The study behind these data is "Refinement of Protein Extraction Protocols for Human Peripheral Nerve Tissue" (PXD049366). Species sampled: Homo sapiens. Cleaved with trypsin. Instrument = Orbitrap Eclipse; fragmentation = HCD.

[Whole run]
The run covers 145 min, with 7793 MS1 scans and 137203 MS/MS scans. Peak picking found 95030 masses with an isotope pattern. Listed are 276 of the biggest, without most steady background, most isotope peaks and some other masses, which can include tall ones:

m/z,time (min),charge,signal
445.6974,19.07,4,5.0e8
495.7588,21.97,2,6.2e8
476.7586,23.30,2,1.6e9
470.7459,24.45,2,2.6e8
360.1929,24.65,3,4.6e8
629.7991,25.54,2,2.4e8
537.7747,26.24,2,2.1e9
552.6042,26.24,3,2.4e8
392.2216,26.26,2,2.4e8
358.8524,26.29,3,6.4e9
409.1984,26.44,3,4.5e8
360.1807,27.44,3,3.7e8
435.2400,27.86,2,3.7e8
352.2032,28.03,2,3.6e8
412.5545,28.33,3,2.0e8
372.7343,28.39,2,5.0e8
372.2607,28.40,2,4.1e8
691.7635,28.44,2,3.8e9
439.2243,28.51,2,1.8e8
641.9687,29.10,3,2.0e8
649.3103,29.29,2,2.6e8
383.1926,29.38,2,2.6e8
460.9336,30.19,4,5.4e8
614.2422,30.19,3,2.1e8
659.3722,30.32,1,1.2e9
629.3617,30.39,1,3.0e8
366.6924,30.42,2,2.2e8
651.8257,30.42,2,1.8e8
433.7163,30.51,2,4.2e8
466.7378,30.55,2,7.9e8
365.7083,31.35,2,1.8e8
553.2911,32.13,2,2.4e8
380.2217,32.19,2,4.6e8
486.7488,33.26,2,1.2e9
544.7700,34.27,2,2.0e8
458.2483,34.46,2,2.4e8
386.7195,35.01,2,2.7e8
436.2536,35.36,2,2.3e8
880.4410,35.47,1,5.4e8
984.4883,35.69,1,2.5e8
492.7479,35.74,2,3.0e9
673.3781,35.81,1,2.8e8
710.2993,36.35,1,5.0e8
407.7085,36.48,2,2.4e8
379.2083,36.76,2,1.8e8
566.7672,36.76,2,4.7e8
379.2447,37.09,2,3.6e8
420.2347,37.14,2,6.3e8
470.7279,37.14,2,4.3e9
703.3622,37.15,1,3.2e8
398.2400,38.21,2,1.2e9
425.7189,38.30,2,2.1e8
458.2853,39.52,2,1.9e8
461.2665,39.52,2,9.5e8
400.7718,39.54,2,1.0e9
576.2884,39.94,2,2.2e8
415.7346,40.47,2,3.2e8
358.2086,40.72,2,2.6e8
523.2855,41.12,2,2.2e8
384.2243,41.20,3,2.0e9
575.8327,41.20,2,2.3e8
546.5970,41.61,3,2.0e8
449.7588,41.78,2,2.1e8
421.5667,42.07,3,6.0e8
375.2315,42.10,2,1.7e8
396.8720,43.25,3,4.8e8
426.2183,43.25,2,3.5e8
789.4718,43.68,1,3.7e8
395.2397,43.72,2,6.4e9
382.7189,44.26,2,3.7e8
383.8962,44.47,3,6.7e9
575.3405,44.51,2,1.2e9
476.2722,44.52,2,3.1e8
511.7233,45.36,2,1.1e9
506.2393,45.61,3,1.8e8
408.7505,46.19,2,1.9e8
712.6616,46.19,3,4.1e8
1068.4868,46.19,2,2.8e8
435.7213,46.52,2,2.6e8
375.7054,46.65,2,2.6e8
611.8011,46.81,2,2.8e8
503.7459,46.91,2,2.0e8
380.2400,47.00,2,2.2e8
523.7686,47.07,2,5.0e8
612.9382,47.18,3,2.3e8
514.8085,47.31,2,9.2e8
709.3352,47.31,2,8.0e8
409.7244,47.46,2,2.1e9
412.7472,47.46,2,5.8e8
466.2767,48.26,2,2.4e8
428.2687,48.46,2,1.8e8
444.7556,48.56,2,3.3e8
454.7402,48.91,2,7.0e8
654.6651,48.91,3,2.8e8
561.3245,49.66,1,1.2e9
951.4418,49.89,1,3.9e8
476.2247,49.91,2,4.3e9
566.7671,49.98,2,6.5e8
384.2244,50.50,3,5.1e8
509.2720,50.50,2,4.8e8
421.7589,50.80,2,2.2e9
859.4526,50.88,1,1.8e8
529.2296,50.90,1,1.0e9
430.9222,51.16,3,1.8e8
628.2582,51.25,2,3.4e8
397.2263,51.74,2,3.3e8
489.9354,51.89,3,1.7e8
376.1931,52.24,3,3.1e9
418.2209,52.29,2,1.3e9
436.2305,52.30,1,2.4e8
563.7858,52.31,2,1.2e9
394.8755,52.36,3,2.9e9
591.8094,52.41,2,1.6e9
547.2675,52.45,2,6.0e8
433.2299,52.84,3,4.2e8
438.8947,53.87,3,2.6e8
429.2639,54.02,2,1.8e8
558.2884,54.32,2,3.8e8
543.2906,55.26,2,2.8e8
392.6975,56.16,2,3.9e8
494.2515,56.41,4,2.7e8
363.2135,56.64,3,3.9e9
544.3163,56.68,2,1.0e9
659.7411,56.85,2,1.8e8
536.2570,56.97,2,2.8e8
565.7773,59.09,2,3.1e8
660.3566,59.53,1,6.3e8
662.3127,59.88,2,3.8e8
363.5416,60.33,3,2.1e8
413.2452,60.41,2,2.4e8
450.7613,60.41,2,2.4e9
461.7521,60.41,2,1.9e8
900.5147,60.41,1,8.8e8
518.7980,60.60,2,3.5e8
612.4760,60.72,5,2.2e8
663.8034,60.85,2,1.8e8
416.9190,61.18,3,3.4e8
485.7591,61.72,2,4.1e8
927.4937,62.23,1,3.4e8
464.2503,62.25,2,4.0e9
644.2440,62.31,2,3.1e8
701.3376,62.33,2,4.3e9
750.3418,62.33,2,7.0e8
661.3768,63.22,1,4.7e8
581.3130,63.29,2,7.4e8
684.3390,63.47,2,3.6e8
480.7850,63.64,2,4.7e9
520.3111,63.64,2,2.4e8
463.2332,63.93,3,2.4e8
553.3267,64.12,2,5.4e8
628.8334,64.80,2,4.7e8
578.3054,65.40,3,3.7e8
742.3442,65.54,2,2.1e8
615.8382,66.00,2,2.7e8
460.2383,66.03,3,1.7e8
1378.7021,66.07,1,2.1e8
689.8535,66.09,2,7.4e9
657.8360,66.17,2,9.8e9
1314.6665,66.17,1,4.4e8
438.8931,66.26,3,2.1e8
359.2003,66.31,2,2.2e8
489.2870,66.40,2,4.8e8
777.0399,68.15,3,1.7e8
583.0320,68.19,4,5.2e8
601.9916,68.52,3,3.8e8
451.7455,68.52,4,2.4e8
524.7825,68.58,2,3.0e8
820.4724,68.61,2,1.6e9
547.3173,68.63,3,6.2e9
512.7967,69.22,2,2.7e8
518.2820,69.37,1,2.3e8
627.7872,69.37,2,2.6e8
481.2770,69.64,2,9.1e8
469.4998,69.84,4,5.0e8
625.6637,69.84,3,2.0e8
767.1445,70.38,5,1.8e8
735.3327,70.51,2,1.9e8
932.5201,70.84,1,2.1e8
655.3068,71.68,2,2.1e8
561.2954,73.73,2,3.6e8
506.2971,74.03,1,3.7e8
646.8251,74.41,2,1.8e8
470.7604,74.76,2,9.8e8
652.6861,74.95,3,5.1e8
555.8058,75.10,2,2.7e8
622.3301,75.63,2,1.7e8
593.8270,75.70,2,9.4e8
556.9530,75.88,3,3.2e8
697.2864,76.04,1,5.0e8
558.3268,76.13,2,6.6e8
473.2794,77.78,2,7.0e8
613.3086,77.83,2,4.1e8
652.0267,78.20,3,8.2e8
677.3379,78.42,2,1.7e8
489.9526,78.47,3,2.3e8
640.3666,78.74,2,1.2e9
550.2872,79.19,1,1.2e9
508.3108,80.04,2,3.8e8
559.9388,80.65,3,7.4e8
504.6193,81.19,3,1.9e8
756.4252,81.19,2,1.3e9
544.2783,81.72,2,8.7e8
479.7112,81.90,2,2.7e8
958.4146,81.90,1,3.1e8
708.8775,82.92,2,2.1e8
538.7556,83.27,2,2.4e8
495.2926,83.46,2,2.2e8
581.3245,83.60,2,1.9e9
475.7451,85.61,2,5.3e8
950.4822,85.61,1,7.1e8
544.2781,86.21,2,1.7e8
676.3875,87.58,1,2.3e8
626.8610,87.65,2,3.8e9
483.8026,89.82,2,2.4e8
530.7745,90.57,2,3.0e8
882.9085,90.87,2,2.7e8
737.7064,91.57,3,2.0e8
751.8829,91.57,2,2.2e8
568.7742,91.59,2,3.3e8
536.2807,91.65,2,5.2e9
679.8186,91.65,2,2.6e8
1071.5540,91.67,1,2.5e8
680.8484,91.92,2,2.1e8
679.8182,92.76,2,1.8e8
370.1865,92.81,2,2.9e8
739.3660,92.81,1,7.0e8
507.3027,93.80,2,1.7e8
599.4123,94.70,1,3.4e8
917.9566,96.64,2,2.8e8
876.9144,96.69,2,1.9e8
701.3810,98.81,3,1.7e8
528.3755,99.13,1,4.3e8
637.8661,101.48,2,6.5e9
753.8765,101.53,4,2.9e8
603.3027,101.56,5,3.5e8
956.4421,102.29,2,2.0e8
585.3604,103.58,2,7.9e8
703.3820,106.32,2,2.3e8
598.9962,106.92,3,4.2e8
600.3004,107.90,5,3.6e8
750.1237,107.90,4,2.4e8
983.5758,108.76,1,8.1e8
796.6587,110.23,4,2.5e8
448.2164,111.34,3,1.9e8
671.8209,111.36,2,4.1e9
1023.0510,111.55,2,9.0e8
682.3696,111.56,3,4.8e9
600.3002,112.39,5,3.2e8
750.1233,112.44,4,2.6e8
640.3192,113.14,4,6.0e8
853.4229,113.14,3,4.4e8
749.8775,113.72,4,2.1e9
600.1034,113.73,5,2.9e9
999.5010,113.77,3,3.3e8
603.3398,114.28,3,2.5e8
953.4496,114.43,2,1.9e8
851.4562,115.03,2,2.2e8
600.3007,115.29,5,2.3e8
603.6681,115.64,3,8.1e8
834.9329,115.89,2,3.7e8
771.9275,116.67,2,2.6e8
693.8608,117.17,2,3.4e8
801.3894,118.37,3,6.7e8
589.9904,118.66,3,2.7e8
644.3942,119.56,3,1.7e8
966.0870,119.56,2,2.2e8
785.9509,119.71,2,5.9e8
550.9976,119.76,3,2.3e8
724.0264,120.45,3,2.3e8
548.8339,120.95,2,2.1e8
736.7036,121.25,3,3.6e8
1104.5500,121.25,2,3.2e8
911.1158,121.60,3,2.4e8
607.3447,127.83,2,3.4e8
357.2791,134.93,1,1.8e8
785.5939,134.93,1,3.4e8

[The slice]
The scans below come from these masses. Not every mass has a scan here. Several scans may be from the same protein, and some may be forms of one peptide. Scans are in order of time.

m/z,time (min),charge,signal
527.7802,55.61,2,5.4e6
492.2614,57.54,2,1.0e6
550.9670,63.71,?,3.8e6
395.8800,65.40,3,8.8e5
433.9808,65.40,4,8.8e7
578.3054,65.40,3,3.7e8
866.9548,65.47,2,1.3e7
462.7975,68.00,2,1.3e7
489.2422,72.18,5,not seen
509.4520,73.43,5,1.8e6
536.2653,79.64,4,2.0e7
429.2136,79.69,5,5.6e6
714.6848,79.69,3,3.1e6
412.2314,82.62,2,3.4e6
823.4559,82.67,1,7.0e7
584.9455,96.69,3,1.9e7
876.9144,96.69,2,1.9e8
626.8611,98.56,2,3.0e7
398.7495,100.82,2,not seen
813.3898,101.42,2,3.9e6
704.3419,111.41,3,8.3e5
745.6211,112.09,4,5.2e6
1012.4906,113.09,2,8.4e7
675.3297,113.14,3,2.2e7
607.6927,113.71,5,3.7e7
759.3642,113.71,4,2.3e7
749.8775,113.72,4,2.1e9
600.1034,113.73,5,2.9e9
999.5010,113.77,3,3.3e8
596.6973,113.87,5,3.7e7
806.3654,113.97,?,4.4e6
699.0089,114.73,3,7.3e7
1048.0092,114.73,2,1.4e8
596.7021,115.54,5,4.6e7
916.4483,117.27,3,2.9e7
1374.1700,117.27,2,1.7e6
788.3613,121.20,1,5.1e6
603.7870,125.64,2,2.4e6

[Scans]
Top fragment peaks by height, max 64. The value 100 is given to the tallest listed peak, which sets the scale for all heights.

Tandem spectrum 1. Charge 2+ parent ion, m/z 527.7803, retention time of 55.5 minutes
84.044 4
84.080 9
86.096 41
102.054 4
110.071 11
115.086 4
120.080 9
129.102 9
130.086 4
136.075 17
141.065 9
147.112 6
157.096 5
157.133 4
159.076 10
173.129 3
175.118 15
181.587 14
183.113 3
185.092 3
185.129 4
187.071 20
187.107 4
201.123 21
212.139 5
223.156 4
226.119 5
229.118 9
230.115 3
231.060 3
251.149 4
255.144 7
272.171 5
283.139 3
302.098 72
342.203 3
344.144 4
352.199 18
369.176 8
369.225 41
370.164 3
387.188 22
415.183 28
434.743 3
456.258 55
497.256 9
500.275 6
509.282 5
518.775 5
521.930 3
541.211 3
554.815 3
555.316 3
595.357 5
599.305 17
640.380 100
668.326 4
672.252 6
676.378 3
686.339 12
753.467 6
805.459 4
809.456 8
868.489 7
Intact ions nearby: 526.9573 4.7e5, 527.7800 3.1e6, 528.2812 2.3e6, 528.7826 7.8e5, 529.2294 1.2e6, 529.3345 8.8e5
Fragment ions:
* 175.118 = y1
* 272.171 = y2
* 369.225 = y3
* 456.258 = y4
* 640.380 = y6
* 753.467 = y7
* 868.489 = y8
* 434.743 = y8 2+
* 187.071 = b2
* 302.098 = b3
* 415.183 = b4
* 599.305 = b6
* 686.339 = b7
* 255.144 = y2-NH3
* 352.199 = y3-NH3
* 509.282 = y5-H2O
* 668.326 = b7-H2O
* 159.076 = a2
* 387.188 = a4
* 518.775 = precursor-H2O 2+
* 157.096 = internal SP-CO
* 157.133 = internal LA-CO
* 185.092 = internal SP
* 185.129 = internal LA
* 201.123 = internal DI-CO
* 229.118 = internal DI
* 231.060 = internal DD
* 342.203 = internal DIL
* 344.144 = internal DDI
* 86.096 = imm. L/I
Call: ADDILASPPR (high)
Source protein: Collagen alpha-1(XVIII) chain (COL18A1, P39060)

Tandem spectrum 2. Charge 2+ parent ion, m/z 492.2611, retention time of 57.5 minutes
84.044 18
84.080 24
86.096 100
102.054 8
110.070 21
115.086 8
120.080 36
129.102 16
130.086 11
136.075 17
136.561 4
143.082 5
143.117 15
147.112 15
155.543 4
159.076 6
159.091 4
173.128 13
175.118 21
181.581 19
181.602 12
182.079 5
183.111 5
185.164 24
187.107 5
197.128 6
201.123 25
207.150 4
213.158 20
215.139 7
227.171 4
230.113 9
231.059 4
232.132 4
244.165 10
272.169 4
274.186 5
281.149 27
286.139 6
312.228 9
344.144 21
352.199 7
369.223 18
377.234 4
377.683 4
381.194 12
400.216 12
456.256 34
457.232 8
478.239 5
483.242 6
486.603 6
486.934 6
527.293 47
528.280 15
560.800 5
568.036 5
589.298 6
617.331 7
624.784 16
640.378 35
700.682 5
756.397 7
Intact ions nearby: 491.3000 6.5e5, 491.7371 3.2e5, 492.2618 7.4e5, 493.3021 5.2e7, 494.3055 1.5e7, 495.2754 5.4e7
Compared with scan 1, this peptide measures about 71.04 Da lighter. The peaks in common include scan 1's y1, y2, y3, y4 and y6. Moved by the same mass: scan 1's b3 to 231.059 (b2 here), b4 to 344.144 (b3 here).
Fragment ions:
* 175.118 = y1
* 272.169 = y2
* 369.223 = y3
* 456.256 = y4
* 527.293 = y5
* 640.378 = y6
* 377.234 = y7 2+
* 231.059 = b2
* 344.144 = b3
* 457.232 = b4
* 352.199 = y3-NH3
* 86.096 = imm. L/I
Call: DDILASPPR (high)
Source protein: Collagen alpha-1(XVIII) chain (COL18A1, P39060)

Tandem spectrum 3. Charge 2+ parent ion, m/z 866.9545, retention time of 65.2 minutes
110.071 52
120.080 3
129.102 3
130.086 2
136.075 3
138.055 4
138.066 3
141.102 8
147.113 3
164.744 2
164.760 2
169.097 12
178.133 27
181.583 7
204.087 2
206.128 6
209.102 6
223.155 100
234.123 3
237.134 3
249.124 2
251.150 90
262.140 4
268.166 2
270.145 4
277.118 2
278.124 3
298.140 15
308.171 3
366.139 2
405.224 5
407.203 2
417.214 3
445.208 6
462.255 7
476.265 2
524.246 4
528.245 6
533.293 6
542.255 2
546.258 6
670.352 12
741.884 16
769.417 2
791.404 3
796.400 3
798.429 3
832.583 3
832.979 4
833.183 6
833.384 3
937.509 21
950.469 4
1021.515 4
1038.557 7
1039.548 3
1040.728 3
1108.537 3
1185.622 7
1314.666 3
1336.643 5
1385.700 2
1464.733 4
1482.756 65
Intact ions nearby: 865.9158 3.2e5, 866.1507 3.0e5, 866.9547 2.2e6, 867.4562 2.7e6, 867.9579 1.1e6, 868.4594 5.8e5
Fragment ions:
* 147.113 = y1
* 262.140 = y2
* 462.255 = y4
* 533.293 = y5
* 670.352 = y6
* 769.417 = y7
* 937.509 = y9
* 1038.557 = y10
* 1185.622 = y11
* 1314.666 = y12
* 1385.700 = y13
* 1482.756 = y14
* 741.884 = y14 2+
* 798.429 = y15 2+
* 251.150 = b2
* 796.400 = b7
* 129.102 = y1-H2O
* 130.086 = y1-NH3
* 223.155 = a2
* 141.102 = internal PA-CO
* 169.097 = internal PA
* 209.102 = internal HA
* 237.134 = internal VH
* 249.124 = internal FT
* 268.166 = internal PAV
* 270.145 = internal TPA
* 277.118 = internal EF
* 298.140 = internal PAE
* 308.171 = internal AVH
* 405.224 = internal PAVH
* 417.214 = internal FTPA
* 445.208 = internal PAEF
* 546.258 = internal PAEFT
* 110.071 = imm. H
* 120.080 = imm. F
Call: HLPAEFTPAVHASLDK (high)
Source protein: Hemoglobin subunit alpha (HBA1, P69905) (or a close relative)

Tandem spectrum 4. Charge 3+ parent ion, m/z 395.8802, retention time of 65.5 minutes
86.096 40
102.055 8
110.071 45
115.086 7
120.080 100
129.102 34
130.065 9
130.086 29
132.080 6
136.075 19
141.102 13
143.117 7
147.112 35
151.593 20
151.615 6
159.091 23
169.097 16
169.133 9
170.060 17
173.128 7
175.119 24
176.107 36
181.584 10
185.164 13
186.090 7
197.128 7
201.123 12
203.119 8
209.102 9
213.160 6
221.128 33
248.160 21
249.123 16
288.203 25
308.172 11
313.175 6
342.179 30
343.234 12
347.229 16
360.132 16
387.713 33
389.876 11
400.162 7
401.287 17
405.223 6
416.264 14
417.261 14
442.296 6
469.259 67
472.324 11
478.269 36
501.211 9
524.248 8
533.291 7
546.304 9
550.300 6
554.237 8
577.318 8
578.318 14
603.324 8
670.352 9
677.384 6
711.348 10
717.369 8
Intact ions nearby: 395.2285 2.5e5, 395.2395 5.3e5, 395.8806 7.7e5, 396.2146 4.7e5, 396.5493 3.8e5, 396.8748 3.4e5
Relative to scan 3, this peptide measures about 547.28 Da lighter. Recurring here: scan 3's y1, y5 and y6. Shifted by that mass: that scan's b7 to 249.123 (b2 here).
Fragment ions:
* 147.112 = y1
* 533.291 = y5
* 670.352 = y6
* 469.259 = y9 2+
* 313.175 = y9 3+
* 249.123 = b2
* 129.102 = y1-H2O
* 130.086 = y1-NH3
* 221.128 = a2
* 389.876 = precursor-H2O 3+
* 308.172 = internal AVH
* 405.223 = internal PAVH
* 86.096 = imm. L/I
* 110.071 = imm. H
* 120.080 = imm. F
Call: FTPAVHASLDK (medium)
Source protein: Hemoglobin subunit alpha (HBA1, P69905) (or a close relative), if the peptide is right

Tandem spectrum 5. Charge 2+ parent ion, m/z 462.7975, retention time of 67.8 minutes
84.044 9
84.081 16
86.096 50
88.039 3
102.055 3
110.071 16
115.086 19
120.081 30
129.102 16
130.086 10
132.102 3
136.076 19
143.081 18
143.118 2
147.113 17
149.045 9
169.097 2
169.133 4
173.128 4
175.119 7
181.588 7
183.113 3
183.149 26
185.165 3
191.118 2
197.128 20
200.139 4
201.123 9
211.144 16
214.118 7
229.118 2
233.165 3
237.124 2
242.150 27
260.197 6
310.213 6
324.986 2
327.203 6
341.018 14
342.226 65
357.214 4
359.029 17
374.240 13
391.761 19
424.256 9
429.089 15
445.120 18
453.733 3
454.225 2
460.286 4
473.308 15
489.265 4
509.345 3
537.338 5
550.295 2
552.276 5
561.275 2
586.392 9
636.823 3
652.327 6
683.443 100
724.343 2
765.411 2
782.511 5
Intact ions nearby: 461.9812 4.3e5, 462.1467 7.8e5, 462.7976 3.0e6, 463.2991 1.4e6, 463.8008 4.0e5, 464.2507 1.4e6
Fragment ions:
* 147.113 = y1
* 260.197 = y2
* 374.240 = y3
* 473.308 = y4
* 586.392 = y5
* 683.443 = y6
* 342.226 = y6 2+
* 782.511 = y7
* 391.761 = y7 2+
* 143.081 = b2
* 242.150 = b3
* 129.102 = y1-H2O
* 130.086 = y1-NH3
* 357.214 = y3-NH3
* 115.086 = a2
* 169.133 = internal VP-CO
* 183.149 = internal PI-CO
* 197.128 = internal VP
* 211.144 = internal PI
* 214.118 = internal VN
* 310.213 = internal VPI
* 327.203 = internal IVN
* 424.256 = internal PIVN
* 537.338 = internal PIVNL
* 84.081 = imm. K-NH3
* 86.096 = imm. L/I
Call: AAVPIVNLK (high)
Source protein: Collagen alpha-1(XVIII) chain (COL18A1, P39060)

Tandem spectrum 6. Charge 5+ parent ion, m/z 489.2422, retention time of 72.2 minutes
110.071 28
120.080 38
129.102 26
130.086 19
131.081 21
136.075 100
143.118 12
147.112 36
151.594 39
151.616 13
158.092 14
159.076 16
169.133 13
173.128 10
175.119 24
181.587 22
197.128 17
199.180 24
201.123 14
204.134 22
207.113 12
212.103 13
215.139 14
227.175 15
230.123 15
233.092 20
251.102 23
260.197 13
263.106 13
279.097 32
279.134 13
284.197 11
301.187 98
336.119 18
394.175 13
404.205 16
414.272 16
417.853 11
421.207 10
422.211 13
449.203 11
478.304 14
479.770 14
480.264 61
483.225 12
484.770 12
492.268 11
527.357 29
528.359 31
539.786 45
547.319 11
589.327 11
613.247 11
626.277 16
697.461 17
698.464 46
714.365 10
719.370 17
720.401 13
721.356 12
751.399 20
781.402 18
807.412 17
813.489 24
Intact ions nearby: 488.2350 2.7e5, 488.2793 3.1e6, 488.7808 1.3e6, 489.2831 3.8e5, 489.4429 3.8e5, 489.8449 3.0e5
Fragment ions:
* 147.112 = y1
* 492.268 = y4
* 807.412 = y7
* 404.205 = y7 2+
* 539.786 = y10 2+
* 626.277 = b12 2+
* 129.102 = y1-H2O
* 130.086 = y1-NH3
* 158.092 = a2
* 110.071 = imm. H
Call: NAVAHVDDM(+15.99)PNALSALSDLHAHK (very low); or NAVAHVDDMP(+15.99)NALSALSDLHAHK (very low)
The peaks do not settle the modification site.
Source protein: Hemoglobin subunit alpha (HBA1, P69905) (or a close relative), if the peptide is right

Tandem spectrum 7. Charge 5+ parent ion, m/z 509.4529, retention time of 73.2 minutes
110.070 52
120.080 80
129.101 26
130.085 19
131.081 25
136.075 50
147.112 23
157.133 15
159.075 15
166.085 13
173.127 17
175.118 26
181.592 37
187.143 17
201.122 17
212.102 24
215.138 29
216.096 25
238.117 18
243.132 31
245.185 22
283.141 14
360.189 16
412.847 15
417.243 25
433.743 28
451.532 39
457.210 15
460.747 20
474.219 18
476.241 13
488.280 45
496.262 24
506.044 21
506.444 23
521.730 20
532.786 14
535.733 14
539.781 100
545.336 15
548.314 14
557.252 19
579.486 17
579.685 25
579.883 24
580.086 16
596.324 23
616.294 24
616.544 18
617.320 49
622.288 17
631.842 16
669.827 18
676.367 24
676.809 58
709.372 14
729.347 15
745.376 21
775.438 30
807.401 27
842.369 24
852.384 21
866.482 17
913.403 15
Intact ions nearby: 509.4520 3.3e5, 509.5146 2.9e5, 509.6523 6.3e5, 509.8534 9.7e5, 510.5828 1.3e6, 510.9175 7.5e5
Fragment ions:
* 147.112 = y1
* 807.401 = y7
* 460.747 = y8 2+
* 496.262 = y9 2+
* 539.781 = y10 2+
* 360.189 = y10 3+
* 596.324 = y11 2+
* 631.842 = y12 2+
* 216.096 = b2
* 535.733 = b10 2+
* 129.101 = y1-H2O
* 130.085 = y1-NH3
* 506.044 = precursor-NH3 5+
* 110.070 = imm. H
Call: TNAVAHVDDM(+15.99)PNALSALSDLHAHK (low); or TNAVAHVDDMP(+15.99)NALSALSDLHAHK (low)
The peaks do not settle the modification site.
Source protein: Hemoglobin subunit alpha (HBA1, P69905) (or a close relative)

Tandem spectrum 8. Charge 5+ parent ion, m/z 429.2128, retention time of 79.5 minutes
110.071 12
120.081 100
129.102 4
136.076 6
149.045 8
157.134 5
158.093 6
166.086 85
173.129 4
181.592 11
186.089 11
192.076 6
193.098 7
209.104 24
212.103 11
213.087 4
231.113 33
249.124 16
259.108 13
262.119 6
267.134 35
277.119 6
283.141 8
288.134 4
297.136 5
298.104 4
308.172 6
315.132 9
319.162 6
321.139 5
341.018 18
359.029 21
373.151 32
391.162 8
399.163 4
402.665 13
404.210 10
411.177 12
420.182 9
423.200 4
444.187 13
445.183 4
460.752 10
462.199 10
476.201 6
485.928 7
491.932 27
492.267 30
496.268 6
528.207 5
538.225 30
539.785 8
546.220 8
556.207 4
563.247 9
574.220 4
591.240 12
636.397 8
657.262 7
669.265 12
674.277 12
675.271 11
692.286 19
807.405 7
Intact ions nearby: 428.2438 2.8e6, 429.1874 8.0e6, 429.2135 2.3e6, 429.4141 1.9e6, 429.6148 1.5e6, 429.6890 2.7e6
Fragment ions:
* 492.267 = y4
* 807.405 = y7
* 404.210 = y7 2+
* 460.752 = y8 2+
* 496.268 = y9 2+
* 539.785 = y10 2+
* 491.932 = y14 3+
* 209.104 = b2
* 308.172 = b3
* 423.200 = b4
* 212.103 = b4 2+
* 538.225 = b5
* 669.265 = b6
* 476.201 = b9 2+
* 129.102 = y1-H2O
* 283.141 = internal PNA
* 110.071 = imm. H
Call: AHVDDMPNALSALSDLHAHK (high)
Source protein: Hemoglobin subunit alpha (HBA1, P69905) (or a close relative)

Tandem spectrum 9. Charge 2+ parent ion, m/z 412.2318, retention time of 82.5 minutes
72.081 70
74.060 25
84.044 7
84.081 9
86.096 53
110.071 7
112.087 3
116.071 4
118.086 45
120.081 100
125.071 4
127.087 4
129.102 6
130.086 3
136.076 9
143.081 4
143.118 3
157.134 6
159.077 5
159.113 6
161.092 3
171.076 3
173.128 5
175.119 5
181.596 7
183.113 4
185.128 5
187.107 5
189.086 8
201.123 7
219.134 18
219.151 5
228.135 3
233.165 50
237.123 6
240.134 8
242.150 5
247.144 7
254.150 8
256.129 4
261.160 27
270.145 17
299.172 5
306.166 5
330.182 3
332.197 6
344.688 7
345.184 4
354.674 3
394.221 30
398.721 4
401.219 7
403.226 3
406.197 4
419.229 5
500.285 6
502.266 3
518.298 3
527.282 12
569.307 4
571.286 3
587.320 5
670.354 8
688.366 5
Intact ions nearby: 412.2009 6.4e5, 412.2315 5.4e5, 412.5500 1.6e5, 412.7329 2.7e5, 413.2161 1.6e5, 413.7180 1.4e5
Fragment ions:
* 118.086 = y1
* 219.134 = y2
* 306.166 = y3
* 261.160 = b2
* 332.197 = b3
* 419.229 = b4
* 518.298 = b5
* 201.123 = y2-H2O
* 401.219 = b4-H2O
* 500.285 = b5-H2O
* 587.320 = b6-H2O
* 688.366 = b7-H2O
* 233.165 = a2
* 403.226 = precursor-H2O 2+
* 157.134 = internal LA-CO
* 159.077 = internal AS
* 159.113 = internal SV-CO
* 161.092 = internal ST-CO
* 171.076 = internal ST-H2O
* 185.128 = internal LA
* 187.107 = internal SV
* 189.086 = internal ST
* 72.081 = imm. V
* 74.060 = imm. T
* 86.096 = imm. L/I
* 120.081 = imm. F
Call: FLASVSTV (high)
Source protein: Hemoglobin subunit alpha (HBA1, P69905) (or a close relative)

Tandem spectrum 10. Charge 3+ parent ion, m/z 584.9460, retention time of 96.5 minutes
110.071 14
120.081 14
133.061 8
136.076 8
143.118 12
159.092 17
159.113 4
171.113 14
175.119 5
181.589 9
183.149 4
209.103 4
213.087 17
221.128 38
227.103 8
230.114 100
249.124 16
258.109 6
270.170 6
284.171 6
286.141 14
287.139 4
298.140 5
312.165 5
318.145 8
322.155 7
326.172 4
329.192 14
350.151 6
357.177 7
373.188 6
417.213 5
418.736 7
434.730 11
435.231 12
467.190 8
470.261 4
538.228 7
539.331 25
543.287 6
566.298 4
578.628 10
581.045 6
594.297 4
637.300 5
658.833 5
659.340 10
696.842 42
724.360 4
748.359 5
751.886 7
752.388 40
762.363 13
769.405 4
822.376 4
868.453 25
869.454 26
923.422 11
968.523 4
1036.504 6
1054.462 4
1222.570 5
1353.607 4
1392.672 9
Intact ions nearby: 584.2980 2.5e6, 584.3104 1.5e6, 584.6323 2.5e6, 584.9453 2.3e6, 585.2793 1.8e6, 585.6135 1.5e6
Fragment ions:
* 133.061 = y1
* 230.114 = y2
* 171.113 = b2
* 286.141 = b3
* 357.177 = b4
* 470.261 = b5
* 1392.672 = b14
* 696.842 = b14 2+
* 762.363 = b15 2+
* 213.087 = y2-NH3
* 143.118 = a2
* 258.109 = internal ADA
* 467.190 = internal HVDD
* 110.071 = imm. H
Call: VADALTNAVAHVDDMPN (fairly high)
Source protein: Hemoglobin subunit alpha (HBA1, P69905) (or a close relative)

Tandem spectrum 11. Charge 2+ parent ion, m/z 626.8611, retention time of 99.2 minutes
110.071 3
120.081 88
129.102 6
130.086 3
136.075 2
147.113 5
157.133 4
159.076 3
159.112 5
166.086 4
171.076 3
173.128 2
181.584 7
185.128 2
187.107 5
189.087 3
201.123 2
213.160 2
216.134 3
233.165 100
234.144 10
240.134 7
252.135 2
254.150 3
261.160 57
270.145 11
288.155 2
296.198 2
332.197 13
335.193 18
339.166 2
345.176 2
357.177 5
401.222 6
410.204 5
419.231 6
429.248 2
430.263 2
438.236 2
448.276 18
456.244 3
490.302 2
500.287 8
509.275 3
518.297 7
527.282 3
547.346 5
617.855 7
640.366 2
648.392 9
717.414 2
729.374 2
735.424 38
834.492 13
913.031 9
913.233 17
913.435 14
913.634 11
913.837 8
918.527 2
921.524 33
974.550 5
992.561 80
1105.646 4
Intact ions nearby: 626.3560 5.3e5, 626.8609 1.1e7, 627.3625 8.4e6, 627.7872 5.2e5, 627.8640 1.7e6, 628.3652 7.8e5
Relative to scan 9, the neutral mass is about 429.26 Da heavier. The peaks in common include that scan's b2, b3, b4 and b5. Shifted by that mass: that scan's y1 to 547.346 (y5 here), y2 to 648.392 (y6 here), y3 to 735.424 (y7 here).
Fragment ions:
* 147.113 = y1
* 234.144 = y2
* 335.193 = y3
* 448.276 = y4
* 547.346 = y5
* 648.392 = y6
* 735.424 = y7
* 834.492 = y8
* 921.524 = y9
* 992.561 = y10
* 1105.646 = y11
* 261.160 = b2
* 332.197 = b3
* 419.231 = b4
* 518.297 = b5
* 918.527 = b9
* 129.102 = y1-H2O
* 130.086 = y1-NH3
* 216.134 = y2-H2O
* 430.263 = y4-H2O
* 717.414 = y7-H2O
* 974.550 = y10-H2O
* 401.222 = b4-H2O
* 500.287 = b5-H2O
* 233.165 = a2
* 490.302 = a5
* 617.855 = precursor-H2O 2+
* 157.133 = internal LA-CO
* 159.076 = internal AS
* 159.112 = internal SV-CO
* 171.076 = internal ST-H2O
* 173.128 = internal TV-CO
* 185.128 = internal LA
* 187.107 = internal SV
* 189.087 = internal ST
* 201.123 = internal TV
* 213.160 = internal VL
* 270.145 = internal VST-H2O
* 288.155 = internal VST
* 345.176 = internal ASVS
* 120.081 = imm. F
Call: FLASVSTVLTSK (high)
Source protein: Hemoglobin subunit alpha (HBA1, P69905) (or a close relative)

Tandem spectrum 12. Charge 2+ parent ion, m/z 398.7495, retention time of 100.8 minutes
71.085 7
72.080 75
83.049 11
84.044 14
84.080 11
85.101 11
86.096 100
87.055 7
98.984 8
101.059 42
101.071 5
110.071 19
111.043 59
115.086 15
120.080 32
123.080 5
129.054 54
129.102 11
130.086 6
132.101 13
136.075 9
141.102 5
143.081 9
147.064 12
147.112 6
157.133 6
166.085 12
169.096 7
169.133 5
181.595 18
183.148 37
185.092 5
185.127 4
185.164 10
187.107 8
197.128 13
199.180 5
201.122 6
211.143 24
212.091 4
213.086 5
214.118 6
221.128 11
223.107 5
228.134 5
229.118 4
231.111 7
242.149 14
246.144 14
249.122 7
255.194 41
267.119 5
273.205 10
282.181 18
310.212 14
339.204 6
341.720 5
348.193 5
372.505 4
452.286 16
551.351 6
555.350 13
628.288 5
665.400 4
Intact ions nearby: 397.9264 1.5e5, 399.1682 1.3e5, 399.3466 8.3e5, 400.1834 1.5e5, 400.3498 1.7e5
Compared with scan 5, this peptide measures about 128.10 Da lighter. Recurring here: scan 5's b2 and b3. Shifted by that mass: scan 5's y2 to 132.101 (y1 here), y3 to 246.144 (y2 here), y6 to 555.350 (y5 here).
Fragment ions:
* 132.101 = y1
* 246.144 = y2
* 555.350 = y5
* 143.081 = b2
* 242.149 = b3
* 339.204 = b4
* 452.286 = b5
* 551.351 = b6
* 665.400 = b7
* 228.134 = y2-H2O
* 229.118 = y2-NH3
* 115.086 = a2
* 310.212 = internal VPI
* 72.080 = imm. V
* 86.096 = imm. L/I
* 87.055 = imm. N
Call: AAVPIVNL (medium)
Source protein: Collagen alpha-1(XVIII) chain (COL18A1, P39060), if the peptide is right

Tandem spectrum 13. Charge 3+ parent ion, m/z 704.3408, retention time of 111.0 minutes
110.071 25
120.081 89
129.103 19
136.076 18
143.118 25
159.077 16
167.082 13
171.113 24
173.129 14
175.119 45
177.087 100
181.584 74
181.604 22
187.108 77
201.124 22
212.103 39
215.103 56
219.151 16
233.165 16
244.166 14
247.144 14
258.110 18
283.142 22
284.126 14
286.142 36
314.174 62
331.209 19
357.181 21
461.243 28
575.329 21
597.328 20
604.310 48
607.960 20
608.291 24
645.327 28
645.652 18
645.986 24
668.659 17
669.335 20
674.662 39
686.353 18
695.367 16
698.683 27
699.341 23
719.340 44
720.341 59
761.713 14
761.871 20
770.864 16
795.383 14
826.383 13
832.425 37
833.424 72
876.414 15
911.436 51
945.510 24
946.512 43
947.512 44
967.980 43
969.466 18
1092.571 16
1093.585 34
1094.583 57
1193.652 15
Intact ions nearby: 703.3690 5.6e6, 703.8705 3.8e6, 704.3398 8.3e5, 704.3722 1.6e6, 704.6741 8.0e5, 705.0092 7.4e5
Against scan 10, the neutral mass is about 358.18 Da heavier. Shared peaks include that scan's b2, b3 and b4.
Fragment ions:
* 177.087 = y2
* 719.340 = y7
* 770.864 = y15 2+
* 171.113 = b2
* 286.142 = b3
* 357.181 = b4
* 911.436 = b18 2+
* 967.980 = b19 2+
* 159.077 = y2-H2O
* 761.871 = y15-H2O 2+
* 143.118 = a2
* 698.683 = precursor-NH3 3+
* 258.110 = internal ADA
* 283.142 = internal PNA
* 110.071 = imm. H
Call: VADALTNAVAHVDDM(+15.99)PNALSA (low); or VADALTNAVAHVDDMP(+15.99)NALSA (very low)
The peaks do not settle the modification site.
Source protein: Hemoglobin subunit alpha (HBA1, P69905) (or a close relative), if the peptide is right

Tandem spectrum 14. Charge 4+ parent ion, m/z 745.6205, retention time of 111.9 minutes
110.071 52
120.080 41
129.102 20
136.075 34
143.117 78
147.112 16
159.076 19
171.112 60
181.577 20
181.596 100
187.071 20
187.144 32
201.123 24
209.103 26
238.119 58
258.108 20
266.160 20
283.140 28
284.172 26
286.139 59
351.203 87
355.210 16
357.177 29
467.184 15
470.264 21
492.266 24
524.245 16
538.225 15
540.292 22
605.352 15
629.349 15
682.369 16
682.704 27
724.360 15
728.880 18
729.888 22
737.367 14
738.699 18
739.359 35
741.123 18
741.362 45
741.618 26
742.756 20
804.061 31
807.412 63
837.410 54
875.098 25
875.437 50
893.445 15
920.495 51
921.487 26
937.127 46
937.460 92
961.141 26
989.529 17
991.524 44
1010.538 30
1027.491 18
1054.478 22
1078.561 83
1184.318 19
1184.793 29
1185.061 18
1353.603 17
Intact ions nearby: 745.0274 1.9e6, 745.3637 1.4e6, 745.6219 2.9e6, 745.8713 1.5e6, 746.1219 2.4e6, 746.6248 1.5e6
Compared with scan 10, the neutral mass is about 1226.64 Da heavier. Recurring here: that scan's b2, b3, b4 and b5.
Fragment ions:
* 147.112 = y1
* 284.172 = y2
* 355.210 = y3
* 492.266 = y4
* 605.352 = y5
* 807.412 = y7
* 920.495 = y8
* 991.524 = y9
* 1078.561 = y10
* 728.880 = y14 2+
* 1027.491 = y19 2+
* 837.410 = y24 3+
* 875.098 = y25 3+
* 937.127 = y27 3+
* 171.112 = b2
* 286.139 = b3
* 357.177 = b4
* 470.264 = b5
* 129.102 = y1-H2O
* 266.160 = y2-H2O
* 739.359 = b8-NH3
* 143.117 = a2
* 741.123 = precursor-H2O 4+
* 741.362 = precursor-NH3 4+
* 159.076 = internal SA
* 187.071 = internal AD
* 201.123 = internal LS
* 209.103 = internal AH
* 258.108 = internal ADA
* 110.071 = imm. H
* 741.618 = precursor-NH3 4+ M+1
* 875.437 = y25 3+ M+1
* 937.460 = y27 3+ M+1
Call: VADALTNAVAHVDDMPN(-17.03)ALSALSDLHAHK (medium)
Source protein: Hemoglobin subunit alpha (HBA1, P69905) (or a close relative), if the peptide is right

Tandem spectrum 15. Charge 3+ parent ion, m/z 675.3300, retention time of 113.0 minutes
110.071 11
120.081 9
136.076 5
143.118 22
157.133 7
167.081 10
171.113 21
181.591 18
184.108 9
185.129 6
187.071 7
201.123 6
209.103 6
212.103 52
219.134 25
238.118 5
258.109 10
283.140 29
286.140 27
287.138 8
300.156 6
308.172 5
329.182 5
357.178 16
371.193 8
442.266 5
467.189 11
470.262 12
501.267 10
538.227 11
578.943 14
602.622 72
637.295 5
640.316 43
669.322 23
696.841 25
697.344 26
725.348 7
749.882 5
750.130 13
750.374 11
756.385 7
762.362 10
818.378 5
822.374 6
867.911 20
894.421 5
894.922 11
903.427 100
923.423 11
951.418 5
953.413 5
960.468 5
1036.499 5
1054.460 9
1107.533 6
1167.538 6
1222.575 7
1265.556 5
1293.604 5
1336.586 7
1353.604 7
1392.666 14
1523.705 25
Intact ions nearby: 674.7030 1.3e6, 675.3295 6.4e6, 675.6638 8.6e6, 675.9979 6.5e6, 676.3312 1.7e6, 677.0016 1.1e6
Against scan 10, this peptide measures about 271.15 Da heavier. Shared peaks include that scan's b2, b3, b4, b5, b14, b14 2+ and b15 2+. Shifted by that mass: scan 10's y2 to 501.267 (y5 here).
Fragment ions:
* 219.134 = y2
* 501.267 = y5
* 171.113 = b2
* 286.140 = b3
* 357.178 = b4
* 470.262 = b5
* 756.385 = b8
* 1392.666 = b14
* 696.841 = b14 2+
* 1523.705 = b15
* 762.362 = b15 2+
* 867.911 = b17 2+
* 903.427 = b18 2+
* 201.123 = y2-H2O
* 894.421 = b18-H2O 2+
* 894.922 = b18-NH3 2+
* 143.118 = a2
* 329.182 = a4
* 442.266 = a5
* 669.322 = precursor-H2O 3+
* 157.133 = internal AL-CO
* 184.108 = internal PN-CO
* 185.129 = internal AL
* 187.071 = internal AD
* 209.103 = internal AH
* 212.103 = internal PN
* 258.109 = internal ADA
* 283.140 = internal PNA
* 300.156 = internal DAL
* 308.172 = internal VAH
* 371.193 = internal ADAL
* 467.189 = internal HVDD
* 110.071 = imm. H
* 697.344 = b14 2+ M+1
Call: VADALTNAVAHVDDMPNALS (fairly high)
Source protein: Hemoglobin subunit alpha (HBA1, P69905) (or a close relative)

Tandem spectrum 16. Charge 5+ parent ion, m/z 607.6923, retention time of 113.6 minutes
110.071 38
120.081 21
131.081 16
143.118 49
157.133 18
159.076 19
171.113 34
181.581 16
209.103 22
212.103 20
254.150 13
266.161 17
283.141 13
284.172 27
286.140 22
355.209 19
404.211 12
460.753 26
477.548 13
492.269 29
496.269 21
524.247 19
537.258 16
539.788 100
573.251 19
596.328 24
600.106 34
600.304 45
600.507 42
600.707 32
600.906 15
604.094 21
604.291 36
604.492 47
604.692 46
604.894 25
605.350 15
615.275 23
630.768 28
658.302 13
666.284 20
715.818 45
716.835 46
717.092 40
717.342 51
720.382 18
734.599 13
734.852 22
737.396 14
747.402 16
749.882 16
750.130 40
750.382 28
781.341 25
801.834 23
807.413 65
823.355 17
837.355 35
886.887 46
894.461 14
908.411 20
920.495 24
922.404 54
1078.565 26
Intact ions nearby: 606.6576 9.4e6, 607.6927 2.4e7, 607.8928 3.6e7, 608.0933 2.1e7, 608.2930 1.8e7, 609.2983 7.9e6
Relative to scan 8, the neutral mass is about 892.40 Da heavier. The peaks in common include that scan's y4, y7, y7 2+, y8 2+, y9 2+ and y10 2+. Shifted by that mass, divided by the ion's charge: that scan's b9 2+ to 922.404 (b18 2+ here).
Fragment ions:
* 284.172 = y2
* 355.209 = y3
* 492.269 = y4
* 605.350 = y5
* 720.382 = y6
* 807.413 = y7
* 404.211 = y7 2+
* 920.495 = y8
* 460.753 = y8 2+
* 496.269 = y9 2+
* 1078.565 = y10
* 539.788 = y10 2+
* 596.328 = y11 2+
* 737.396 = y14 2+
* 171.113 = b2
* 286.140 = b3
* 715.818 = b14 2+
* 781.341 = b15 2+
* 886.887 = b17 2+
* 922.404 = b18 2+
* 266.161 = y2-H2O
* 143.118 = a2
* 604.094 = precursor-H2O 5+
* 604.291 = precursor-NH3 5+
* 131.081 = internal SA-CO
* 159.076 = internal SA
* 209.103 = internal AH
* 212.103 = internal PN
* 283.141 = internal PNA
* 110.071 = imm. H
* 604.492 = precursor-NH3 5+ M+1
* 604.692 = precursor-NH3 5+ M+2
* 604.894 = precursor-NH3 5+ M+3
Call: VADALTNAVAHVDDMPNALSALSDLHAHK and a calcium ion in place of two protons (+37.947 Da), position not fixed by the fragments (fairly high)
Source protein: Hemoglobin subunit alpha (HBA1, P69905) (or a close relative)

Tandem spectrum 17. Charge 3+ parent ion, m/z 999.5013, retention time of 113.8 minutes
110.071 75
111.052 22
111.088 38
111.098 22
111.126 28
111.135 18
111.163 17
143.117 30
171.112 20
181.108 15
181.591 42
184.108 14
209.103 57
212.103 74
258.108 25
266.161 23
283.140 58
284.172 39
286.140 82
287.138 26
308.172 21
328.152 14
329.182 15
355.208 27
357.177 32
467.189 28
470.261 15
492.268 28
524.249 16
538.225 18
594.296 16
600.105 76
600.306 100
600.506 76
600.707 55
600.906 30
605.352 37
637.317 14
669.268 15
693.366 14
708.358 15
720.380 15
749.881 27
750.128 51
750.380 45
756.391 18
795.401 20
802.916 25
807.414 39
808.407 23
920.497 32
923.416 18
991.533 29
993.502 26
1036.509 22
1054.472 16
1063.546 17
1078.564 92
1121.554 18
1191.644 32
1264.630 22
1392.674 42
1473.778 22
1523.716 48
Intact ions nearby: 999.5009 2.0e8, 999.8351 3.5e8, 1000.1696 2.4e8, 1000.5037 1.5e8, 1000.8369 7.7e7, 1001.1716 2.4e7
Against scan 16, the neutral mass is about 37.94 Da lighter. Recurring here: scan 16's y2, y3, y4, y5, y6, y7, y8 and y10.
Fragment ions:
* 284.172 = y2
* 355.208 = y3
* 492.268 = y4
* 605.352 = y5
* 720.380 = y6
* 807.414 = y7
* 920.497 = y8
* 991.533 = y9
* 1078.564 = y10
* 1191.644 = y11
* 1473.778 = y14
* 802.916 = y15 2+
* 171.112 = b2
* 286.140 = b3
* 357.177 = b4
* 470.261 = b5
* 756.391 = b8
* 1063.546 = b11
* 1392.674 = b14
* 1523.716 = b15
* 266.161 = y2-H2O
* 143.117 = a2
* 329.182 = a4
* 993.502 = precursor-H2O 3+
* 258.108 = internal ADA
* 283.140 = internal PNA
* 308.172 = internal VAH
* 467.189 = internal HVDD
* 110.071 = imm. H
Call: VADALTNAVAHVDDMPNALSALSDLHAHK (high)
Source protein: Hemoglobin subunit alpha (HBA1, P69905) (or a close relative)

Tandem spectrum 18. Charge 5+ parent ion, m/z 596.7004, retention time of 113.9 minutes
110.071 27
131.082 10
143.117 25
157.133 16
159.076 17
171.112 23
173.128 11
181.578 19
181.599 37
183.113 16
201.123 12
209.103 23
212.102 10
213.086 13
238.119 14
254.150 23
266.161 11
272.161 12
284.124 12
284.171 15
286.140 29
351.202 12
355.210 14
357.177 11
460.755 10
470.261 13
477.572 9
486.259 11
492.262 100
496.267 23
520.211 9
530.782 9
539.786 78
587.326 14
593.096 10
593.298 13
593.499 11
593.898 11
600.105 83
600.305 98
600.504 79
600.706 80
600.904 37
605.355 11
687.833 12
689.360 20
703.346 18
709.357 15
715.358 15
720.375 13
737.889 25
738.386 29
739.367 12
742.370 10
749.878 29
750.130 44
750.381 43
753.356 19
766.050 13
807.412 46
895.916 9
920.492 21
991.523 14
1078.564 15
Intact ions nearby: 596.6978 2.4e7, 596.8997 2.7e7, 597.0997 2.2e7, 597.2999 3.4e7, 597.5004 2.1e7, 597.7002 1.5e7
Fragment ions:
* 284.171 = y2
* 355.210 = y3
* 492.262 = y4
* 605.355 = y5
* 720.375 = y6
* 807.412 = y7
* 920.492 = y8
* 460.755 = y8 2+
* 991.523 = y9
* 496.267 = y9 2+
* 1078.564 = y10
* 539.786 = y10 2+
* 486.259 = y14 3+
* 171.112 = b2
* 286.140 = b3
* 357.177 = b4
* 470.261 = b5
* 266.161 = y2-H2O
* 703.346 = y6-NH3
* 530.782 = y10-H2O 2+
* 587.326 = y11-H2O 2+
* 738.386 = b8-H2O
* 739.367 = b8-NH3
* 687.833 = b14-H2O 2+
* 753.356 = b15-H2O 2+
* 143.117 = a2
* 593.096 = precursor-H2O 5+
* 593.298 = precursor-NH3 5+
* 131.082 = internal SA-CO
* 159.076 = internal SA
* 173.128 = internal LS-CO
* 183.113 = internal LS-H2O
* 201.123 = internal LS
* 209.103 = internal AH
* 254.150 = internal ALS-H2O
* 272.161 = internal ALS
* 110.071 = imm. H
* 593.499 = precursor-NH3 5+ M+1
Call: VADALTNAVAHVDDMPN(-17.03)ALSALSDLHAHK (very low); or VADALTN(-17.03)AVAHVDDMPNALSALSDLHAHK (very low)
The peaks do not settle the modification site.
Source protein: Hemoglobin subunit alpha (HBA1, P69905) (or a close relative), if the peptide is right

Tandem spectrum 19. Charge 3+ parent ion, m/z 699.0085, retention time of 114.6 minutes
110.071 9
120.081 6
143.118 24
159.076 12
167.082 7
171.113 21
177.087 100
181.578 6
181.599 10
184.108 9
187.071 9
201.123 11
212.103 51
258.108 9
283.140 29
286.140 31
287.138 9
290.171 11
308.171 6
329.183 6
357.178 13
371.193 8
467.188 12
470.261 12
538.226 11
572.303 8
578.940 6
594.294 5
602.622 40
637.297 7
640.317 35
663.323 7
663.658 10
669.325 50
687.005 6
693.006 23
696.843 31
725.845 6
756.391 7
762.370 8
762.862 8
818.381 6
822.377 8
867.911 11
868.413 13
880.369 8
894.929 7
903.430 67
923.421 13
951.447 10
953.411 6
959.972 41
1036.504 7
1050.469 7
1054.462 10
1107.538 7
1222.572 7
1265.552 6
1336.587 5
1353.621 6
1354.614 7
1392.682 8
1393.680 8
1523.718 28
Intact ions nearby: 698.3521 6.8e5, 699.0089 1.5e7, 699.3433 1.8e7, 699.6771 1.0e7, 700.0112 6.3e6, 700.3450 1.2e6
Compared with scan 15, the neutral mass is about 71.04 Da heavier. Recurring here: scan 15's b5, b8, b14, b14 2+, b15, b15 2+, b17 2+ and b18 2+. Moved by the same mass: that scan's y2 to 290.171 (y3 here), y5 to 572.303 (y6 here).
Fragment ions:
* 177.087 = y2
* 290.171 = y3
* 572.303 = y6
* 818.381 = y8
* 762.862 = y15 2+
* 171.113 = b2
* 286.140 = b3
* 357.178 = b4
* 470.261 = b5
* 756.391 = b8
* 1392.682 = b14
* 696.843 = b14 2+
* 1523.718 = b15
* 762.370 = b15 2+
* 867.911 = b17 2+
* 903.430 = b18 2+
* 959.972 = b19 2+
* 159.076 = y2-H2O
* 143.118 = a2
* 329.183 = a4
* 693.006 = precursor-H2O 3+
* 184.108 = internal PN-CO
* 187.071 = internal AD
* 201.123 = internal LS
* 212.103 = internal PN
* 258.108 = internal ADA
* 283.140 = internal PNA
* 287.138 = internal TNA
* 308.171 = internal VAH
* 371.193 = internal ADAL
* 467.188 = internal HVDD
* 110.071 = imm. H
* 868.413 = b17 2+ M+1
* 1393.680 = b14 M+1
Call: VADALTNAVAHVDDMPNALSA (high)
Source protein: Hemoglobin subunit alpha (HBA1, P69905) (or a close relative)

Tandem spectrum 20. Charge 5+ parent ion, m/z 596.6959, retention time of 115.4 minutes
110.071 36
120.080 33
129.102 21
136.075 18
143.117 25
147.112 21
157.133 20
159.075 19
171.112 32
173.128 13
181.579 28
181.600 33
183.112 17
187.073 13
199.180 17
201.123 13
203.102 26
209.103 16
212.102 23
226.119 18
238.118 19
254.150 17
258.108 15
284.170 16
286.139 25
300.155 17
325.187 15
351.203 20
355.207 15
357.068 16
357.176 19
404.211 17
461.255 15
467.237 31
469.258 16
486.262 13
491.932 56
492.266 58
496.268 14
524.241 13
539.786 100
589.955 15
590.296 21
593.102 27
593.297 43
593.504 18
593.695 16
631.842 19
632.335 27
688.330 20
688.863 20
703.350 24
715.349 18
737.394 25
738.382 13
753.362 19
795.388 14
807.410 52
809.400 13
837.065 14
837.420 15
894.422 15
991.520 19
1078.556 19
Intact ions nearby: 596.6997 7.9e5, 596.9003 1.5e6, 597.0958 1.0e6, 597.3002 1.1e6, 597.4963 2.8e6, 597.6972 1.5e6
Against scan 17, the neutral mass is about 17.04 Da lighter. Shared peaks include scan 17's b3, b4, y2, y3, y4, y7, y9 and y10.
Fragment ions:
* 147.112 = y1
* 284.170 = y2
* 355.207 = y3
* 492.266 = y4
* 807.410 = y7
* 404.211 = y7 2+
* 991.520 = y9
* 496.268 = y9 2+
* 1078.556 = y10
* 539.786 = y10 2+
* 631.842 = y12 2+
* 688.863 = y13 2+
* 737.394 = y14 2+
* 491.932 = y14 3+
* 171.112 = b2
* 286.139 = b3
* 357.176 = b4
* 688.330 = b14 2+
* 129.102 = y1-H2O
* 703.350 = y6-NH3
* 143.117 = a2
* 593.102 = precursor-H2O 5+
* 593.297 = precursor-NH3 5+
* 159.075 = internal SA
* 173.128 = internal LS-CO
* 183.112 = internal LS-H2O
* 187.073 = internal AD
* 201.123 = internal LS
* 209.103 = internal AH
* 212.102 = internal PN
* 258.108 = internal ADA
* 300.155 = internal DAL
* 110.071 = imm. H
Call: VADALTN(-17.03)AVAHVDDMPNALSALSDLHAHK (low)
Source protein: Hemoglobin subunit alpha (HBA1, P69905) (or a close relative), if the peptide is right

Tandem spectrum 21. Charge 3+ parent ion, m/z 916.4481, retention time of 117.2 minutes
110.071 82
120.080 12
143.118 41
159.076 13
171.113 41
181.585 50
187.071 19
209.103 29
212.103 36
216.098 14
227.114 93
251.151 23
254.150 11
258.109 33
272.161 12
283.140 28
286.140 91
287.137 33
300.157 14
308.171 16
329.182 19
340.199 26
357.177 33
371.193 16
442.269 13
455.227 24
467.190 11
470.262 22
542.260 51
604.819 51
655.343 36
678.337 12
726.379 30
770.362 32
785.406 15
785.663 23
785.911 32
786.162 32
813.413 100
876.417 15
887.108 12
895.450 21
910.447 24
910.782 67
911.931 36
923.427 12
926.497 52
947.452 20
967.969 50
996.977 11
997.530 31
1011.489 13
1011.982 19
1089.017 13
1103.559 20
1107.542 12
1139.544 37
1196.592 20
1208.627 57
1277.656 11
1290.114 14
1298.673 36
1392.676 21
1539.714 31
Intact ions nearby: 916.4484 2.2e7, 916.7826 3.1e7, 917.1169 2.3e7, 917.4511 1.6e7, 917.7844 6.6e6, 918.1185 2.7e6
Against scan 17, the neutral mass is about 249.16 Da lighter. The peaks in common include that scan's b2, b3, b4, b5 and b14. Moved by the same mass, divided by the ion's charge: scan 17's y15 2+ to 678.337 (y13 2+ here).
Fragment ions:
* 227.114 = y2
* 340.199 = y3
* 455.227 = y4
* 542.260 = y5
* 655.343 = y6
* 726.379 = y7
* 813.413 = y8
* 997.530 = y10
* 1208.627 = y12
* 604.819 = y12 2+
* 678.337 = y13 2+
* 1089.017 = y21 2+
* 1139.544 = y22 2+
* 171.113 = b2
* 286.140 = b3
* 357.177 = b4
* 470.262 = b5
* 926.497 = b10
* 1277.656 = b13
* 1392.676 = b14
* 1539.714 = b15
* 770.362 = b15 2+
* 967.969 = b19 2+
* 1011.489 = b20 2+
* 209.103 = y2-H2O
* 1107.542 = y22-CH4SO 2+
* 143.118 = a2
* 329.182 = a4
* 442.269 = a5
* 910.447 = precursor-H2O 3+
* 910.782 = precursor-NH3 3+
* 159.076 = internal SA
* 187.071 = internal AD
* 212.103 = internal PN
* 216.098 = internal TN
* 251.151 = internal LH
* 254.150 = internal ALS-H2O
* 258.109 = internal ADA
* 272.161 = internal ALS
* 283.140 = internal PNA
* 287.137 = internal TNA
* 300.157 = internal DAL
* 308.171 = internal VAH
* 371.193 = internal ADAL
* 467.190 = internal HVDD
* 110.071 = imm. H
* 1011.982 = b20 2+ M+1
Call: VADALTNAVAHVDDM(+15.99)PNALSALSDLHA (high)
Source protein: Hemoglobin subunit alpha (HBA1, P69905) (or a close relative)

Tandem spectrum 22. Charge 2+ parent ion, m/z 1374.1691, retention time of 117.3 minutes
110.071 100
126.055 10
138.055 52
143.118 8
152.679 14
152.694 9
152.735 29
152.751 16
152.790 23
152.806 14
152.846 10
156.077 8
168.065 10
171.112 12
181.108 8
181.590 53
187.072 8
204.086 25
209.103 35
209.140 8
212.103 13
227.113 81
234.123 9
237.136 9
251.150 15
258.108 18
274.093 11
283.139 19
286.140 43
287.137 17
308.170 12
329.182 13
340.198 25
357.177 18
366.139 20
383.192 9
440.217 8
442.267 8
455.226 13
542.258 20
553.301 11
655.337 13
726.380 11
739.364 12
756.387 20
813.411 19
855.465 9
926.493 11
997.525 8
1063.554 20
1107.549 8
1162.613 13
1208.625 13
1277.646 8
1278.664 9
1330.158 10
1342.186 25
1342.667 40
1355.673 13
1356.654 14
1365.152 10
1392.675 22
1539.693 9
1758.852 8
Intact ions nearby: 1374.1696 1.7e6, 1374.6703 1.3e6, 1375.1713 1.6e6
The same neutral mass as scan 21, in a different charge state and at about the same time. Recurring here: scan 21's y3, y4, y5, y6, y7, y8, y10 and y12.
Fragment ions:
* 227.113 = y2
* 340.198 = y3
* 455.226 = y4
* 542.258 = y5
* 655.337 = y6
* 726.380 = y7
* 813.411 = y8
* 997.525 = y10
* 1208.625 = y12
* 1355.673 = y13
* 171.112 = b2
* 286.140 = b3
* 357.177 = b4
* 756.387 = b8
* 855.465 = b9
* 926.493 = b10
* 1063.554 = b11
* 1162.613 = b12
* 1277.646 = b13
* 1392.675 = b14
* 1539.693 = b15
* 209.103 = y2-H2O
* 553.301 = b6-H2O
* 739.364 = b8-NH3
* 143.118 = a2
* 329.182 = a4
* 1365.152 = precursor-H2O 2+
* 187.072 = internal AD
* 209.140 = internal HV-CO
* 212.103 = internal PN
* 237.136 = internal HV
* 251.150 = internal LH
* 258.108 = internal ADA
* 283.139 = internal PNA
* 287.137 = internal TNA
* 308.170 = internal VAH
* 110.071 = imm. H
Call: VADALTNAVAHVDDM(+15.99)PNALSALSDLHA (high)
Source protein: Hemoglobin subunit alpha (HBA1, P69905) (or a close relative)

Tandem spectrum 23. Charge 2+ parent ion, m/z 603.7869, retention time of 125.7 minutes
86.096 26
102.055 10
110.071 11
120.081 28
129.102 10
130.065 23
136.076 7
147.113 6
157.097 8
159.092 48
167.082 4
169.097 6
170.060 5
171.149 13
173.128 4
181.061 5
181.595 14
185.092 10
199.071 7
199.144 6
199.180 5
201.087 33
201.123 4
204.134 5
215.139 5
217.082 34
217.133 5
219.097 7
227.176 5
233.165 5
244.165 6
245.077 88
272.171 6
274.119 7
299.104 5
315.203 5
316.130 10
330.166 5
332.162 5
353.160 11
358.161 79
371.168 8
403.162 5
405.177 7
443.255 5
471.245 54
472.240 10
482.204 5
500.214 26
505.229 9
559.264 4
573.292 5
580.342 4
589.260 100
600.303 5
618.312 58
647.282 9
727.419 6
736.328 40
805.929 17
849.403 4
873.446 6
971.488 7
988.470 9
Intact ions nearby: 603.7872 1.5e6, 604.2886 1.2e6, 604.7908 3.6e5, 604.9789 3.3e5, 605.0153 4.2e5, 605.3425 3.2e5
Fragment ions:
* 219.097 = y2
* 405.177 = y3
* 589.260 = y5
* 736.328 = y6
* 849.403 = y7
* 245.077 = b2
* 358.161 = b3
* 471.245 = b4
* 618.312 = b5
* 988.470 = b8
* 201.087 = y2-H2O
* 600.303 = b5-H2O
* 217.082 = a2
* 330.166 = a3
* 157.097 = internal PS-CO
* 167.082 = internal PS-H2O
* 185.092 = internal PS
* 199.180 = internal LL-CO
* 227.176 = internal LL
* 274.119 = internal SW
* 316.130 = internal WE
* 332.162 = internal FPS
* 353.160 = internal PSW-H2O
* 371.168 = internal PSW
* 403.162 = internal SWE
* 500.214 = internal PSWE
* 86.096 = imm. L/I
* 102.055 = imm. E
* 120.081 = imm. F
* 159.092 = imm. W
Call: DELLFPSWEA (high)
Source protein: Collagen alpha-1(XVIII) chain (COL18A1, P39060)

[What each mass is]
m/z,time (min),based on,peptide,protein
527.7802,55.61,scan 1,ADDILASPPR,COL18A1
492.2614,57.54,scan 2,DDILASPPR,COL18A1
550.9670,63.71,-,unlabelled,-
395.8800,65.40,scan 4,FTPAVHASLDK (uncertain),"HBA1 (or a close relative), if the peptide is right"
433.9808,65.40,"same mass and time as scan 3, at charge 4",HLPAEFTPAVHASLDK,HBA1 (or a close relative)
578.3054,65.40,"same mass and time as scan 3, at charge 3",HLPAEFTPAVHASLDK,HBA1 (or a close relative)
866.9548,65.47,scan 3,HLPAEFTPAVHASLDK,HBA1 (or a close relative)
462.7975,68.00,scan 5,AAVPIVNLK,COL18A1
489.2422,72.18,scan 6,NAVAHVDDM(+15.99)PNALSALSDLHAHK (only a guess),"HBA1 (or a close relative), if the peptide is right"
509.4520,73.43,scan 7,TNAVAHVDDM(+15.99)PNALSALSDLHAHK (site uncertain),HBA1 (or a close relative)
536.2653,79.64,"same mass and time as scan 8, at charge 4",AHVDDMPNALSALSDLHAHK,HBA1 (or a close relative)
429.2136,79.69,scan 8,AHVDDMPNALSALSDLHAHK,HBA1 (or a close relative)
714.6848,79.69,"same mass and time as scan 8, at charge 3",AHVDDMPNALSALSDLHAHK,HBA1 (or a close relative)
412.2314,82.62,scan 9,FLASVSTV,HBA1 (or a close relative)
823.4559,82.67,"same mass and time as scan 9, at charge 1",FLASVSTV,HBA1 (or a close relative)
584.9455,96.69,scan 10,VADALTNAVAHVDDMPN,HBA1 (or a close relative)
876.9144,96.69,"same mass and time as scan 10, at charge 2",VADALTNAVAHVDDMPN,HBA1 (or a close relative)
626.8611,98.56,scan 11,FLASVSTVLTSK,HBA1 (or a close relative)
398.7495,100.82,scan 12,AAVPIVNL (uncertain),"COL18A1, if the peptide is right"
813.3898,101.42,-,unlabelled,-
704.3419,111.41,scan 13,VADALTNAVAHVDDM(+15.99)PNALSA (uncertain),"HBA1 (or a close relative), if the peptide is right"
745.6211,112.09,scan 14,VADALTNAVAHVDDMPN(-17.03)ALSALSDLHAHK (uncertain),"HBA1 (or a close relative), if the peptide is right"
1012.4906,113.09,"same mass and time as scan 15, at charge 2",VADALTNAVAHVDDMPNALS,HBA1 (or a close relative)
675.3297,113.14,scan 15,VADALTNAVAHVDDMPNALS,HBA1 (or a close relative)
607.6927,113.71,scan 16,VADALTNAVAHVDDMPNALSALSDLHAHK + a calcium ion in place of two protons (+37.947 Da) (site open),HBA1 (or a close relative)
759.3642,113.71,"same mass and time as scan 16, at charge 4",VADALTNAVAHVDDMPNALSALSDLHAHK with a calcium ion in place of two protons (+37.947 Da); the site is not settled,HBA1 (or a close relative)
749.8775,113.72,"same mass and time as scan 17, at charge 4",VADALTNAVAHVDDMPNALSALSDLHAHK,HBA1 (or a close relative)
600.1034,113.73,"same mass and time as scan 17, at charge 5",VADALTNAVAHVDDMPNALSALSDLHAHK,HBA1 (or a close relative)
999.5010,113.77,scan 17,VADALTNAVAHVDDMPNALSALSDLHAHK,HBA1 (or a close relative)
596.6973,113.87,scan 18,VADALTNAVAHVDDMPN(-17.03)ALSALSDLHAHK (only a guess),"HBA1 (or a close relative), if the peptide is right"
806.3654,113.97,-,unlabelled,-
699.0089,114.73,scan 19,VADALTNAVAHVDDMPNALSA,HBA1 (or a close relative)
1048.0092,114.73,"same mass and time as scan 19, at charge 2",VADALTNAVAHVDDMPNALSA,HBA1 (or a close relative)
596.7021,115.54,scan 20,VADALTN(-17.03)AVAHVDDMPNALSALSDLHAHK (uncertain),"HBA1 (or a close relative), if the peptide is right"
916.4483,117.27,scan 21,VADALTNAVAHVDDM(+15.99)PNALSALSDLHA,HBA1 (or a close relative)
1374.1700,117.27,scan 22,VADALTNAVAHVDDM(+15.99)PNALSALSDLHA,HBA1 (or a close relative)
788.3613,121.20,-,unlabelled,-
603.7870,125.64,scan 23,DELLFPSWEA,COL18A1

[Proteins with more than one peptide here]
- Scans 1, 2, 5 and 23: 4 peptides of Collagen alpha-1(XVIII) chain (COL18A1, P39060). These scans cover residues 1533-1542 and 1638-1656 of its 1754 residues. Scan 12 may belong here too.
- Scans 3, 7, 8, 9, 10, 11, 15, 16, 17, 19, 21 and 22: 10 peptides of Hemoglobin subunit alpha (HBA1, P69905). These scans cover residues 63-91 and 113-140 of its 142 residues. Scans 4, 6, 13, 14, 18 and 20 may belong here too.